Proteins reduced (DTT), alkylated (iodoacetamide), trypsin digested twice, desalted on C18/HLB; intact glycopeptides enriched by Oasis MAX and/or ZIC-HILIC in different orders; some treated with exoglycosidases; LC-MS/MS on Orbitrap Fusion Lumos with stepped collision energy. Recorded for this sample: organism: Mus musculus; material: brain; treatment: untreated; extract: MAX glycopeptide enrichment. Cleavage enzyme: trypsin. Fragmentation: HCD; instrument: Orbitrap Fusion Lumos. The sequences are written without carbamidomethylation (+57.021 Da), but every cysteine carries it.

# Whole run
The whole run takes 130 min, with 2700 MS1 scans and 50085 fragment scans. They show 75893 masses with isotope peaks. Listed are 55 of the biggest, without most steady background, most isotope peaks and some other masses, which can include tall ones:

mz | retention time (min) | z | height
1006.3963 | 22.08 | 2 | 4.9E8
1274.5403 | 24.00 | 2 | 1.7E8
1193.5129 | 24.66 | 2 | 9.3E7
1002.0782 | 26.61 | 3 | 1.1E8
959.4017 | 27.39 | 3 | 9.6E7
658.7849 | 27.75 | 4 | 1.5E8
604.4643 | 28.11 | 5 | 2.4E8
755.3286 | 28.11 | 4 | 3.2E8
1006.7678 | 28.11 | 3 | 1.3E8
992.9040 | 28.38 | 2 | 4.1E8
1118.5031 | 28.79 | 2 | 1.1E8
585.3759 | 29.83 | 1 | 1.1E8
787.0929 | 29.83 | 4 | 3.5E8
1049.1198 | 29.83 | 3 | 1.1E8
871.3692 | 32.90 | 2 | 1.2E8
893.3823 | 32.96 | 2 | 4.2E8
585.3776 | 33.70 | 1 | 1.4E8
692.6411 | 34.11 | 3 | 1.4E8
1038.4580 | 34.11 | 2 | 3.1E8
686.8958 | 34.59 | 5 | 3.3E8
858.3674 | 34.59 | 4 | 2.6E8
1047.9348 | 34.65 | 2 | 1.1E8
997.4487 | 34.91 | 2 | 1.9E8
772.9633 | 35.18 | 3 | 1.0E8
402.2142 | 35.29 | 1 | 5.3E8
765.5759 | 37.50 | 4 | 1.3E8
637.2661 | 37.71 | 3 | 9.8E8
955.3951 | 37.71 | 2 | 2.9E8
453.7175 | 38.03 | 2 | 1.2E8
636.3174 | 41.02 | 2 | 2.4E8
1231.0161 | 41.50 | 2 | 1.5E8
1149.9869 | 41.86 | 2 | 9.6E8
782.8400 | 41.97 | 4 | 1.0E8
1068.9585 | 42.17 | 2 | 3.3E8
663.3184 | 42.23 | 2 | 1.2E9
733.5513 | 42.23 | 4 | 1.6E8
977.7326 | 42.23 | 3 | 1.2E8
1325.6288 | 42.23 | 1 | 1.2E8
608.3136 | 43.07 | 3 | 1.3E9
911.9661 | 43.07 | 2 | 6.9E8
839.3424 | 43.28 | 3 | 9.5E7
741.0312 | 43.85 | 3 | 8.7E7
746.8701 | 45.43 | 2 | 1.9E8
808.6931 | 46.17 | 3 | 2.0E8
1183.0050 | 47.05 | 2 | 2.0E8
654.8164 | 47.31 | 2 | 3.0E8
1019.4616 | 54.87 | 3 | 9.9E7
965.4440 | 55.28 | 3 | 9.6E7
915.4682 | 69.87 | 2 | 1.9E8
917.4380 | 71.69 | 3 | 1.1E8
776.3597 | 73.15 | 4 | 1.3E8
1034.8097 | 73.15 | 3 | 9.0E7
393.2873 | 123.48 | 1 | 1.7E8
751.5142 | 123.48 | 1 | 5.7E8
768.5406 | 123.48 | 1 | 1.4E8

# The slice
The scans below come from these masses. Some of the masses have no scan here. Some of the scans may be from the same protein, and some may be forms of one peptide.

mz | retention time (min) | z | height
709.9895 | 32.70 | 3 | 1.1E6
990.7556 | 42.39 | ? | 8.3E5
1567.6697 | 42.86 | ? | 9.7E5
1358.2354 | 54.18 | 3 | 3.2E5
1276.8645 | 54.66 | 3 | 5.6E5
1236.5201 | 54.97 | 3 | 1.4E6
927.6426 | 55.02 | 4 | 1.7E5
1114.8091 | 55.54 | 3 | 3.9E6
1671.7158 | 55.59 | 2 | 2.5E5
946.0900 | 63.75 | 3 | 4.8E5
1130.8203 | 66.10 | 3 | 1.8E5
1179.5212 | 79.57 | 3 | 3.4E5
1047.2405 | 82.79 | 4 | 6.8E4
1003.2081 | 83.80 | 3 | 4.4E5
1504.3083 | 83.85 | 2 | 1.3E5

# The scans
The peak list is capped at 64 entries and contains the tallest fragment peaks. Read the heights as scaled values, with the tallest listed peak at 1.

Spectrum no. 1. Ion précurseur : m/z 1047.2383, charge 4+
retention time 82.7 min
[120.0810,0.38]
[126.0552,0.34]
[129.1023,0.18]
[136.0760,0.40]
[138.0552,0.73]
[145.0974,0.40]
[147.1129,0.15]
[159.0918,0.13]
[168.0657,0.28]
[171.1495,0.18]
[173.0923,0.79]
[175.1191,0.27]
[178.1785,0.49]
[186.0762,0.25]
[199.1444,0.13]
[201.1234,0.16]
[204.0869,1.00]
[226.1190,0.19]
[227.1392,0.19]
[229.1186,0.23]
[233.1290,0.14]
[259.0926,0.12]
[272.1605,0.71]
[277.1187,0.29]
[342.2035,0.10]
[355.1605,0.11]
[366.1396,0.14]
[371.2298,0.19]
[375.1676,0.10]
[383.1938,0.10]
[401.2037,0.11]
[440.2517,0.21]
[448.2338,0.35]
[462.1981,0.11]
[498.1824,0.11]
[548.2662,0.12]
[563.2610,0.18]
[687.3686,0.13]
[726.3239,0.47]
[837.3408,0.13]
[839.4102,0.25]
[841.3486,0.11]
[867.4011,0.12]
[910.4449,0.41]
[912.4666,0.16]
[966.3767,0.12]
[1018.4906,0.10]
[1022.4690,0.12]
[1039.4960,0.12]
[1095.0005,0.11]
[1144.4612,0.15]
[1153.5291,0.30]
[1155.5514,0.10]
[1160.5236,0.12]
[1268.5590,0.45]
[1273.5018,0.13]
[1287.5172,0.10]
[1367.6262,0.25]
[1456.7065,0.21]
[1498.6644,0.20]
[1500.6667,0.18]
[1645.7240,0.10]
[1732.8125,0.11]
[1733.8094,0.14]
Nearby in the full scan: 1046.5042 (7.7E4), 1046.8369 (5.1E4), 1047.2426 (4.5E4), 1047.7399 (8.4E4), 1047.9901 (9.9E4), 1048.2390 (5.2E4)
Shortlist:
1) KVDGSLSPQWGTAEPTLQIPSVSFEDEGTYECEAENSK 60%
Fragment ions:
ion	m/z
immonium Y	136.0760
immonium F	120.0810
b9-NH3^2	448.2338
b14	1456.7065
y1-H2O	129.1023
y1	147.1129
immonium W	159.0918
b7	687.3686
y7	837.3408
y5	548.2662
y8	966.3767
y11	1287.5172
b4-NH3	383.1938

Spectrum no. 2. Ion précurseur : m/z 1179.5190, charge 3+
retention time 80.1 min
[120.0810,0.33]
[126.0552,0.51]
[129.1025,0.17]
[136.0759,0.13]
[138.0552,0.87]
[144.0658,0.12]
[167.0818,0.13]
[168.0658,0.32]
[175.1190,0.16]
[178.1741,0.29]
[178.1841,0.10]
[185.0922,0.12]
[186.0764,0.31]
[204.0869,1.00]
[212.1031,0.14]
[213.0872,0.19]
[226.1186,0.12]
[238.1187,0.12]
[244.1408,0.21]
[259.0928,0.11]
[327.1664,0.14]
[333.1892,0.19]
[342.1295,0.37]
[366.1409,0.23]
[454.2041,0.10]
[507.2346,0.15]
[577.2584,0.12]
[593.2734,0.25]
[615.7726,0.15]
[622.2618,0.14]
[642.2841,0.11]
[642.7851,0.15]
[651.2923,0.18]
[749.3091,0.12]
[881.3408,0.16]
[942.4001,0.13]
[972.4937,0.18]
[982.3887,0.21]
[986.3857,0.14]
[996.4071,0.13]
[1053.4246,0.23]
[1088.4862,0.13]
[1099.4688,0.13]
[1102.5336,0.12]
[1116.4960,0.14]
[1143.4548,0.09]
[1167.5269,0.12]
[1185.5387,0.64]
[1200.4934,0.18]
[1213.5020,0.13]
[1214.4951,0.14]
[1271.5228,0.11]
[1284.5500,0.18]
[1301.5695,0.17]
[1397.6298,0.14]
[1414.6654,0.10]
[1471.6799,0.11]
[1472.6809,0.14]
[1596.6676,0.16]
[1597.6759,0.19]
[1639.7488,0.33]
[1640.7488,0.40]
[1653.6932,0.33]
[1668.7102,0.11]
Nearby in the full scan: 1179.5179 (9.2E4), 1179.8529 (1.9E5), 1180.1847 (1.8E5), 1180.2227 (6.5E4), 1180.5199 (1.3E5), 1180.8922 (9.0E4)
Shortlist:
1) QTFTGHESDINAICFFPKGN(+0.98)AFATGSDDATCR 85%
Fragment ions:
ion	m/z
immonium F	120.0810
y10	1053.4246
y9	982.3887
b2-NH3	213.0872
b12-NH3	1284.5500
y11	1200.4934
b12^2	651.2923
b12	1301.5695
y1	175.1190
y8	881.3408
b11^2	615.7726
y4	507.2346
b12-H2O^2 13C	642.7851
y5	622.2618
b9-NH3	986.3857
b2-H2O	212.1031
b13-NH3	1397.6298
b10	1116.4960
b11-NH3 13C	1214.4951
b10-NH3	1099.4688
b11-NH3	1213.5020
y12	1271.5228
b12-H2O^2	642.2841
b13	1414.6654

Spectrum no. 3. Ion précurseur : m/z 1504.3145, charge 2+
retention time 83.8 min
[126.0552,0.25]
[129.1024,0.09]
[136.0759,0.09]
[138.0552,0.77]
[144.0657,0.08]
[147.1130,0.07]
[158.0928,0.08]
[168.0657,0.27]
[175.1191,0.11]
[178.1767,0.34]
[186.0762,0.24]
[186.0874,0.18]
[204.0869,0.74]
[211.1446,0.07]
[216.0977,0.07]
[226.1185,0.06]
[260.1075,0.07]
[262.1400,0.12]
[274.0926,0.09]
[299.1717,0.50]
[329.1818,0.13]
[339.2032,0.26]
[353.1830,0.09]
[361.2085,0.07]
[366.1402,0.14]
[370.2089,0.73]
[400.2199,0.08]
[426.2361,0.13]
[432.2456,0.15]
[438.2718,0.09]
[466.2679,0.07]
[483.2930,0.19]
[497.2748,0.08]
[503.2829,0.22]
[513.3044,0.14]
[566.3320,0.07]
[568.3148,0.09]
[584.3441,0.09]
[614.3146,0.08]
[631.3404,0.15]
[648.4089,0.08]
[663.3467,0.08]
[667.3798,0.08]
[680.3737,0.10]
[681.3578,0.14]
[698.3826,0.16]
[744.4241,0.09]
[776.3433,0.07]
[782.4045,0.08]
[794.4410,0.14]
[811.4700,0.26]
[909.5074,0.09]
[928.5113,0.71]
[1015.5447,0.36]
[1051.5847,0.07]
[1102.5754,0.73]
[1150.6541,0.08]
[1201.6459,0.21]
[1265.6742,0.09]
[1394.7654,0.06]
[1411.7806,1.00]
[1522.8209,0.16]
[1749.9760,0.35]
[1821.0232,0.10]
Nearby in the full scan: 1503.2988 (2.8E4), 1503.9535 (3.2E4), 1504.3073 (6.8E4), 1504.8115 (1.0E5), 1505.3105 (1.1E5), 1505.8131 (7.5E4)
Shortlist:
1) NAIAITNISSSDAPLQPLVSSPSLQAAVDK 99%
Fragment ions:
ion	m/z
y14	1411.7806
b4	370.2089
y11	1102.5754
y9	928.5113
b3	299.1717
y10	1015.5447
y17	1749.9760
internal PLQ	339.2032
b8	811.4700
y5	503.2829
y12	1201.6459
b5	483.2930
b2	186.0874
b7	698.3826
y15-NH3	1522.8209
y6	631.3404
y4	432.2456
b8-NH3	794.4410
b7-NH3	681.3578
internal PSLQ	426.2361
internal ITN	329.1818
y2	262.1400
y18	1821.0232
b7-H2O	680.3737
internal QPLV	438.2718
b6	584.3441
b4-NH3	353.1830
y1-H2O	129.1024
y7	744.4241
y6-NH3	614.3146
internal PLQPLV	648.4089
a2	158.0928
internal PSLQA	497.2748
internal AITN	400.2199
b6-H2O	566.3320
internal TN	216.0977
internal PL	211.1446
b5-NH3	466.2679
y3	361.2085
y1	147.1130
internal QP	226.1185
y14-NH3	1394.7654

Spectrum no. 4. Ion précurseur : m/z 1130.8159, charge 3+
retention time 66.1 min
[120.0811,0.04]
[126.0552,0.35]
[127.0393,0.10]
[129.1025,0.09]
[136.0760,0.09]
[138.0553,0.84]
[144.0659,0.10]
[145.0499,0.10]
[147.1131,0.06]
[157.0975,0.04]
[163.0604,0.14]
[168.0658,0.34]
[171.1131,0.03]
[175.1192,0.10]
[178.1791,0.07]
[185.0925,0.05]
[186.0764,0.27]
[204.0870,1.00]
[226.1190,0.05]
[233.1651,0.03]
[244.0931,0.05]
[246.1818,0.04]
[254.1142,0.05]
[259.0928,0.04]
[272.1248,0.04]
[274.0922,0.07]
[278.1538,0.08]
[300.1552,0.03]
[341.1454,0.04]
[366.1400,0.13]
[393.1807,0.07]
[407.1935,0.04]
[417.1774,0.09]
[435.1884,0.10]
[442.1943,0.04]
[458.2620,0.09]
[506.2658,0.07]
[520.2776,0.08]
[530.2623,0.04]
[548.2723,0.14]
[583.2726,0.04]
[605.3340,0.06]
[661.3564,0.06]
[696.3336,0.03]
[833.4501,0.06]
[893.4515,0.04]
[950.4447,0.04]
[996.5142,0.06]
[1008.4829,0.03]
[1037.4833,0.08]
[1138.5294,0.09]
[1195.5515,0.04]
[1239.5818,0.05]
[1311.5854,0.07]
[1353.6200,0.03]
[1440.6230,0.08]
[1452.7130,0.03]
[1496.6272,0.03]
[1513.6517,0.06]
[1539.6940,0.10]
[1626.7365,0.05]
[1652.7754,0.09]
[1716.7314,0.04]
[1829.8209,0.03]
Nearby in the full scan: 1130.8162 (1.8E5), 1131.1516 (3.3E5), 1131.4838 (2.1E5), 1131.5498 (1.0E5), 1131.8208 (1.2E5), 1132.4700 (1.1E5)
Shortlist: no peptide assigned

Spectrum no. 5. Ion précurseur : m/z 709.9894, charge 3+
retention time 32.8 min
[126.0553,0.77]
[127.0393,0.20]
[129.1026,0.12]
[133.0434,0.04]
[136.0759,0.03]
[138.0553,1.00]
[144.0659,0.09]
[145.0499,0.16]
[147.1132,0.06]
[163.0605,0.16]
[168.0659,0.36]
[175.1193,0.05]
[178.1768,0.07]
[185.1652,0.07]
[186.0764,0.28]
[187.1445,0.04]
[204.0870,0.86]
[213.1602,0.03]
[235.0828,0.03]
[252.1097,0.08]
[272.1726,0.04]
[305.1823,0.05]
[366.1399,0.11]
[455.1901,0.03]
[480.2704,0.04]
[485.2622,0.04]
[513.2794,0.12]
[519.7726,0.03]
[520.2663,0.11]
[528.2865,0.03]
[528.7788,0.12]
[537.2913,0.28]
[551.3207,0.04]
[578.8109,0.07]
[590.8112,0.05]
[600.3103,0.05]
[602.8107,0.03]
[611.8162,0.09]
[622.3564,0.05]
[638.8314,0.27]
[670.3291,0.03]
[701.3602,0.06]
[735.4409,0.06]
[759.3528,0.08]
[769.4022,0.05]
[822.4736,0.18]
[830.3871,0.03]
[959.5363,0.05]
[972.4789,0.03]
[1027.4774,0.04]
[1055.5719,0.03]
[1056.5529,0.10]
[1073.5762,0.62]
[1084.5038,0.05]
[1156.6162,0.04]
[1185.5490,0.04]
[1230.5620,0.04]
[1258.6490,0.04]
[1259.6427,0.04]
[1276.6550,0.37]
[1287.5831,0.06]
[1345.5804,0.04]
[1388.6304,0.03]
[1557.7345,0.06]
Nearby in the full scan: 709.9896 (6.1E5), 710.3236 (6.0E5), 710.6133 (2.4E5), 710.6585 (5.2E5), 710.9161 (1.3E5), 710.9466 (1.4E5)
Shortlist:
1) N(+1054.37)HSLAFVGTK 90%
Fragment ions:
ion	m/z
HexNAc fragment	138.0553
HexNAc	204.0870
Y0	1073.5762
Y1	1276.6550
HexNAc-2H2O	168.0659
Y0^2	537.2913
HexNAc-H2O	186.0764
Y1^2	638.8314
y8	822.4736
y1-H2O	129.1026
HexHexNAc	366.1399
HexNAc fragment	144.0659
b2	252.1097
y1	147.1132
y7	735.4409
y3	305.1823
y6	622.3564
b7	769.4022
y9	959.5363
y9^2	480.2704
y5	551.3207
b6	670.3291
b2-NH3	235.0828

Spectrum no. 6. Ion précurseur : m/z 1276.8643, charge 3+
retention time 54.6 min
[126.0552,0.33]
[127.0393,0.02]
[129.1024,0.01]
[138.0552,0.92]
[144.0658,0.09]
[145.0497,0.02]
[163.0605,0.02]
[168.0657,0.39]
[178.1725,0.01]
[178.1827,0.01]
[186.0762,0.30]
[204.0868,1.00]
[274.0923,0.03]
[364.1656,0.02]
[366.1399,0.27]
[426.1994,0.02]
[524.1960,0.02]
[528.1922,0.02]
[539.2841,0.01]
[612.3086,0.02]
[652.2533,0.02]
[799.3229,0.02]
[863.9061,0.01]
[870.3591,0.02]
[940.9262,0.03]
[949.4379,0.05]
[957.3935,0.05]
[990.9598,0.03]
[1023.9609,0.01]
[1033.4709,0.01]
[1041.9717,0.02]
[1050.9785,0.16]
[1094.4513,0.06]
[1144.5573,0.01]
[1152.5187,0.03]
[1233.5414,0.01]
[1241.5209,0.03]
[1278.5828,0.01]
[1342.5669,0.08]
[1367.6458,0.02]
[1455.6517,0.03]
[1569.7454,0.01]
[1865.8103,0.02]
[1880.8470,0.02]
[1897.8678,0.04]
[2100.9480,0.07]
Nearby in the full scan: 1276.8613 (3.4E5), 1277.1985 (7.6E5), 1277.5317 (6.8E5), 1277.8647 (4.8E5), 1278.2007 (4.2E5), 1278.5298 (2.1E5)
Shortlist:
1) GNGTLITFHSAFQCCGK with an N-glycan of about 1931 Da, composition not settled 90%
Fragment ions:
ion	m/z
HexNAc	204.0868
HexNAc fragment	138.0552
HexNAc-2H2O	168.0657
HexNAc-H2O	186.0762
HexHexNAc	366.1399
Y1^2	1050.9785
HexNAc fragment	144.0658
y11	1342.5669
Y1	2100.9480
y9	1094.4513
Y0^2	949.4379
y8	957.3935
Y0	1897.8678
Y2^2	1152.5187
y10	1241.5209
y12	1455.6517
Hex2HexNAc	528.1922
y4	524.1960
y6	799.3229
y5	652.2533
y3	364.1656
b5-NH3	426.1994
y7	870.3591
y1-H2O	129.1024
y15^2	863.9061
Y3^2	1233.5414
b6-NH3	539.2841

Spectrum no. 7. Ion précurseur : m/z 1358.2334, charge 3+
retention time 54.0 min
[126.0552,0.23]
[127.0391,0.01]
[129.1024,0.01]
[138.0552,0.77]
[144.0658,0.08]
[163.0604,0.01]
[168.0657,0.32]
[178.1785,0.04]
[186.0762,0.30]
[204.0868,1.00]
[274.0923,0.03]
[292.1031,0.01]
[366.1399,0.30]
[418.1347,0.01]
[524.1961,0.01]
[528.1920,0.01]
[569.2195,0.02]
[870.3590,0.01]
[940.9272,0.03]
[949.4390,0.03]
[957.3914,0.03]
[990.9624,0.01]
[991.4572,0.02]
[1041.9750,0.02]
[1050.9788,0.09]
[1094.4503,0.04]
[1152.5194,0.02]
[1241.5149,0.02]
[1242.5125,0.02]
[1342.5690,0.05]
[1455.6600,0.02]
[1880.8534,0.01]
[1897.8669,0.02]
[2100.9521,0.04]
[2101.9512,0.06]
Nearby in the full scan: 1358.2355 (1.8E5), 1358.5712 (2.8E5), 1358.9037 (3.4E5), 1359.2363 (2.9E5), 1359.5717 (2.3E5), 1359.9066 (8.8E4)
Shortlist:
1) GNGTLITFHSAFQCCGK with an N-glycan of about 2175 Da, composition not settled 90%
Fragment ions:
ion	m/z
HexNAc	204.0868
HexNAc fragment	138.0552
HexNAc-2H2O	168.0657
HexNAc-H2O	186.0762
HexHexNAc	366.1399
Y1^2	1050.9788
HexNAc fragment	144.0658
Y1 13C	2101.9512
y11	1342.5690
Y1	2100.9521
y9	1094.4503
y8	957.3914
Y0^2	949.4390
Y2^2	1152.5194
Y0	1897.8669
y10 13C	1242.5125
y12	1455.6600
y10	1241.5149
y1-H2O	129.1024
y4	524.1961
Hex2HexNAc	528.1920
y7	870.3590

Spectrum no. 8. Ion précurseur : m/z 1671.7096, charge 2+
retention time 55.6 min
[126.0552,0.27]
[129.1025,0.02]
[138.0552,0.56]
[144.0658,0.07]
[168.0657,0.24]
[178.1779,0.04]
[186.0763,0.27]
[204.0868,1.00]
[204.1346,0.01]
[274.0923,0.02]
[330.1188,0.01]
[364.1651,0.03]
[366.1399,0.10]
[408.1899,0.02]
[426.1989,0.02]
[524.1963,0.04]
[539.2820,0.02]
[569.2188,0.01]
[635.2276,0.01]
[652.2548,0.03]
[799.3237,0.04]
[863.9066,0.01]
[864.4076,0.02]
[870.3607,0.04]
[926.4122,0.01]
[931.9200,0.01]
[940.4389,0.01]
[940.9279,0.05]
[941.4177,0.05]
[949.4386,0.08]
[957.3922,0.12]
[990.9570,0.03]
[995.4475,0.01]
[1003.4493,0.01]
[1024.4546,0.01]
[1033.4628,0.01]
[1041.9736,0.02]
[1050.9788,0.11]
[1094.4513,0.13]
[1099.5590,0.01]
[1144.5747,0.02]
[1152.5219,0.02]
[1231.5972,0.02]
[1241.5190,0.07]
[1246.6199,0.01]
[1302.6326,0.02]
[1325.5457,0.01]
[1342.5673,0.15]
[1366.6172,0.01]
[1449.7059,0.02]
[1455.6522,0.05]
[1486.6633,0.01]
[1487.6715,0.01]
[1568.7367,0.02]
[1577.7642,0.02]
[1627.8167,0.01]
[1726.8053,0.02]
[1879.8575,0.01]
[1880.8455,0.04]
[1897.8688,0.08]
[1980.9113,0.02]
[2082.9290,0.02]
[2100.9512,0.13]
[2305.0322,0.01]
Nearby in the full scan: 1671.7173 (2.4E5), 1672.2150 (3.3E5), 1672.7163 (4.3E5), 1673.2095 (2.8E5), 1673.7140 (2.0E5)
Shortlist:
1) GNGTLITFHSAFQCCGK, glycosylated (about 1445 Da of glycan, composition uncertain) 90%
Fragment ions:
ion	m/z
HexNAc	204.0868
HexNAc fragment	138.0552
HexNAc-H2O	186.0763
HexNAc-2H2O	168.0657
y11	1342.5673
Y1	2100.9512
y9	1094.4513
y8	957.3922
Y1^2	1050.9788
HexHexNAc	366.1399
Y0	1897.8688
Y0^2	949.4386
HexNAc fragment	144.0658
y10	1241.5190
y12	1455.6522
y4	524.1963
y7	870.3607
y6	799.3237
y3	364.1651
y5	652.2548
b5-NH3	426.1989
y15	1726.8053
b6-NH3	539.2820
y13	1568.7367
Y2^2	1152.5219
y1-H2O	129.1025
y15^2 13C	864.4076
b12	1246.6199
y15^2	863.9066
y5-NH3	635.2276
y2	204.1346
y11-NH3	1325.5457
b11	1099.5590

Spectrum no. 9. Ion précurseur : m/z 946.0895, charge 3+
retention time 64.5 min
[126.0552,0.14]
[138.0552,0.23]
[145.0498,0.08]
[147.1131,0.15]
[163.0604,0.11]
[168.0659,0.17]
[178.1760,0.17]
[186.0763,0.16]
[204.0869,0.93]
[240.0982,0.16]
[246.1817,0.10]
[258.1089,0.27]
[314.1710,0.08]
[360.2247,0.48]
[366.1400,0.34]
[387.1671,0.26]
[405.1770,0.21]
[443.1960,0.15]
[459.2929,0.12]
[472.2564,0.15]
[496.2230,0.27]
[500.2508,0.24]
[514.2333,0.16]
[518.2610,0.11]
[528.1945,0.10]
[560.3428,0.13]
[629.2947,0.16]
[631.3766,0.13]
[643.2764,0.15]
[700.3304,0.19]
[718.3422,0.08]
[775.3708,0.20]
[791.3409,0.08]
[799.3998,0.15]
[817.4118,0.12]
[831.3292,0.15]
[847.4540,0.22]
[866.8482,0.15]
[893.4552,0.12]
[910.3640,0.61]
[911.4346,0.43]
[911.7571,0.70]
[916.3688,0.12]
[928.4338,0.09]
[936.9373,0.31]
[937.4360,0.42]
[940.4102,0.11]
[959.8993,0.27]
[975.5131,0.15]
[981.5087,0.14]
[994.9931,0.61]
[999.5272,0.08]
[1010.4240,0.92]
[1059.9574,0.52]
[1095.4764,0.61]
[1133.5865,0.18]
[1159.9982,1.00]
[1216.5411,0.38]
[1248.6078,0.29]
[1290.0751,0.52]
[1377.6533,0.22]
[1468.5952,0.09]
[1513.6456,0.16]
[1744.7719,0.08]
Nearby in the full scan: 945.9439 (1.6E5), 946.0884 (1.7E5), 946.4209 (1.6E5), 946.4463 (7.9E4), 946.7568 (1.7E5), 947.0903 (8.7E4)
Shortlist:
1) EQFIEAVTVSAGDEEEDEDGPREER 90%
Fragment ions:
ion	m/z
y21^2	1159.9982
y18^2	1010.4240
y16^2	910.3640
y20^2	1095.4764
y23^2	1290.0751
y19^2	1059.9574
y22^2	1216.5411
b2	258.1089
y17^2	959.8993
b3-H2O	387.1671
b4-H2O	500.2508
b3	405.1770
b6-H2O	700.3304
b2-H2O	240.0982
b5-H2O	629.2947
y14^2	831.3292
b7-H2O	799.3998
y15^2	866.8482
b7	817.4118
parent-NH3^3	940.4102
b4	518.2610
b6	718.3422
internal IEA	314.1710

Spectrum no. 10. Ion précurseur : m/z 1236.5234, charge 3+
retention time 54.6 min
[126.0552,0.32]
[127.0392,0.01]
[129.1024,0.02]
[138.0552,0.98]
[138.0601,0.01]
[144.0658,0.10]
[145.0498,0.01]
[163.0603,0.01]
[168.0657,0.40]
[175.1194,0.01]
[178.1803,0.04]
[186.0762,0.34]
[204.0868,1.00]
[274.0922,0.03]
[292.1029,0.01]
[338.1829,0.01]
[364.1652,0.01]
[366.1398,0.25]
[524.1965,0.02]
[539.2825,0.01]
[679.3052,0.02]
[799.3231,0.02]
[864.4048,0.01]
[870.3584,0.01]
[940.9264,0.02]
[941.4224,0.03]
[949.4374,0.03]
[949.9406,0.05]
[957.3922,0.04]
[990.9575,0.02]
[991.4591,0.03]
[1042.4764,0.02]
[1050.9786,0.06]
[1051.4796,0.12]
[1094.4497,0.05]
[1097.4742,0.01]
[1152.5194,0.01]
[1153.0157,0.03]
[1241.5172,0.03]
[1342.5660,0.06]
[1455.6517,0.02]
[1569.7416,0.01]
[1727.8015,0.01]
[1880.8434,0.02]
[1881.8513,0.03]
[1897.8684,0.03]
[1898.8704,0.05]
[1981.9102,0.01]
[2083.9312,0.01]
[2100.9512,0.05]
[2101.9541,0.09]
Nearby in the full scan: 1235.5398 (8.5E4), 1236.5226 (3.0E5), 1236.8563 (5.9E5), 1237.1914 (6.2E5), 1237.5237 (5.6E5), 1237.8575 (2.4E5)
Shortlist:
1) GNGTLITFHSAFQCCGK with an N-glycan of about 1810 Da, composition not settled 90%
Fragment ions:
ion	m/z
HexNAc	204.0868
HexNAc fragment	138.0552
HexNAc-2H2O	168.0657
HexNAc-H2O	186.0762
HexHexNAc	366.1398
Y1^2 13C	1051.4796
HexNAc fragment	144.0658
Y1 13C	2101.9541
y11	1342.5660
Y1^2	1050.9786
Y0^2 13C	949.9406
y9	1094.4497
Y1	2100.9512
Y0 13C	1898.8704
y8	957.3922
Y0^2	949.4374
Y0	1897.8684
y10	1241.5172
y12	1455.6517
y4	524.1965
y1-H2O	129.1024
y6	799.3231
y7	870.3584
y3	364.1652
b6-NH3	539.2825
Y2^2	1152.5194

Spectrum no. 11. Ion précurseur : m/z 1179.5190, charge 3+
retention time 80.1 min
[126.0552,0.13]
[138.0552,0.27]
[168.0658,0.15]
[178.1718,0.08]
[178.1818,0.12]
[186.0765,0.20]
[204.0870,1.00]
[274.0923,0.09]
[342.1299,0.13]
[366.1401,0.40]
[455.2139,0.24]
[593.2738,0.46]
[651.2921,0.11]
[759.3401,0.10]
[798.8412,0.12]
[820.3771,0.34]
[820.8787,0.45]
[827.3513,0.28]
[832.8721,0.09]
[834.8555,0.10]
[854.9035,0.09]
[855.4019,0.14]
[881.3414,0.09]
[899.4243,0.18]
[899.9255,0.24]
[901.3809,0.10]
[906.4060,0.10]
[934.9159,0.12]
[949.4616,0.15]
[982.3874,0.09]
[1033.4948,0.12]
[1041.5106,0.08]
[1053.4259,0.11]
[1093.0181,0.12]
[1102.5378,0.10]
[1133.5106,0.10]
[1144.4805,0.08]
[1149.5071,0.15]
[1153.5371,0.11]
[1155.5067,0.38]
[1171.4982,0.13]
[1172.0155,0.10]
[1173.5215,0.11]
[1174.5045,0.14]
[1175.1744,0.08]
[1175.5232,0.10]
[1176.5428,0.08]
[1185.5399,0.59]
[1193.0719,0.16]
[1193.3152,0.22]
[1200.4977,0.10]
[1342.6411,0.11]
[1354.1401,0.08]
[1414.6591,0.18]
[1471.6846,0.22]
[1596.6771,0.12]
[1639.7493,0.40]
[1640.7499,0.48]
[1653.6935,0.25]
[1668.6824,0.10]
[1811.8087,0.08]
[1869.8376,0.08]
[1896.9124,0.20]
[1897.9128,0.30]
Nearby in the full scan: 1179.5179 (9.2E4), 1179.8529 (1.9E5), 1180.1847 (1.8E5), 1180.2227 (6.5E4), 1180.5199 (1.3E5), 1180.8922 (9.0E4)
Same precursor as scan 2 and at about the same time. Shared peaks include scan 2's b12^2, b13, y8, y9, y10 and y11.
Shortlist:
1) QTFTGHESDINAICFFPKGN(+0.98)AFATGSDDATCR 85%
Fragment ions:
ion	m/z
b13	1414.6591
b16^2	934.9159
parent-H2O^3	1173.5215
y10	1053.4259
b12^2	651.2921
y11	1200.4977
b20^2	1133.5106
y9	982.3874
y8	881.3414

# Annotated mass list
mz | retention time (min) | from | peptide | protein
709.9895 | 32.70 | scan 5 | N(+1054.37)HSLAFVGTK | Plxna4
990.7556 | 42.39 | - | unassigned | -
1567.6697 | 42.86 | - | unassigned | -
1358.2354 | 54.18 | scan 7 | GNGTLITFHSAFQCCGK carrying about 2175 Da of N-glycan of unsettled composition | Tspan2
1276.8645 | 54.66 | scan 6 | GNGTLITFHSAFQCCGK plus an N-glycan near 1931 Da; its composition is open | Tspan2
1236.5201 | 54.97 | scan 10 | GNGTLITFHSAFQCCGK carrying about 1810 Da of N-glycan of unsettled composition | Tspan2
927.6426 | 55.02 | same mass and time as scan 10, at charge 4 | GNGTLITFHSAFQCCGK with an N-glycan of about 1810 Da, composition not settled | Tspan2
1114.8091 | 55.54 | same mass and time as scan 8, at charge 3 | GNGTLITFHSAFQCCGK, glycosylated (about 1445 Da of glycan, composition uncertain) | Tspan2
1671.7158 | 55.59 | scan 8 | GNGTLITFHSAFQCCGK plus an N-glycan near 1445 Da; its composition is open | Tspan2
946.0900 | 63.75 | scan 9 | EQFIEAVTVSAGDEEEDEDGPREER | Slc8a2
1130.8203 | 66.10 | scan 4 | unassigned | -
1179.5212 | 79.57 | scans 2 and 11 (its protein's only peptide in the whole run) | QTFTGHESDINAICFFPKGN(+0.98)AFATGSDDATCR | Uncharacterized protein (Q5ZLB5) (rests on one peptide)
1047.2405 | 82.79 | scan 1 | KVDGSLSPQWGTAEPTLQIPSVSFEDEGTYECEAENSK (uncertain) | Cntn2, if the peptide is right
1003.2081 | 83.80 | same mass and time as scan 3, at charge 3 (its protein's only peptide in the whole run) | NAIAITNISSSDAPLQPLVSSPSLQAAVDK | SMAP1 (rests on one peptide)
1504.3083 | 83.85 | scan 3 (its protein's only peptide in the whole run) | NAIAITNISSSDAPLQPLVSSPSLQAAVDK | SMAP1 (rests on one peptide)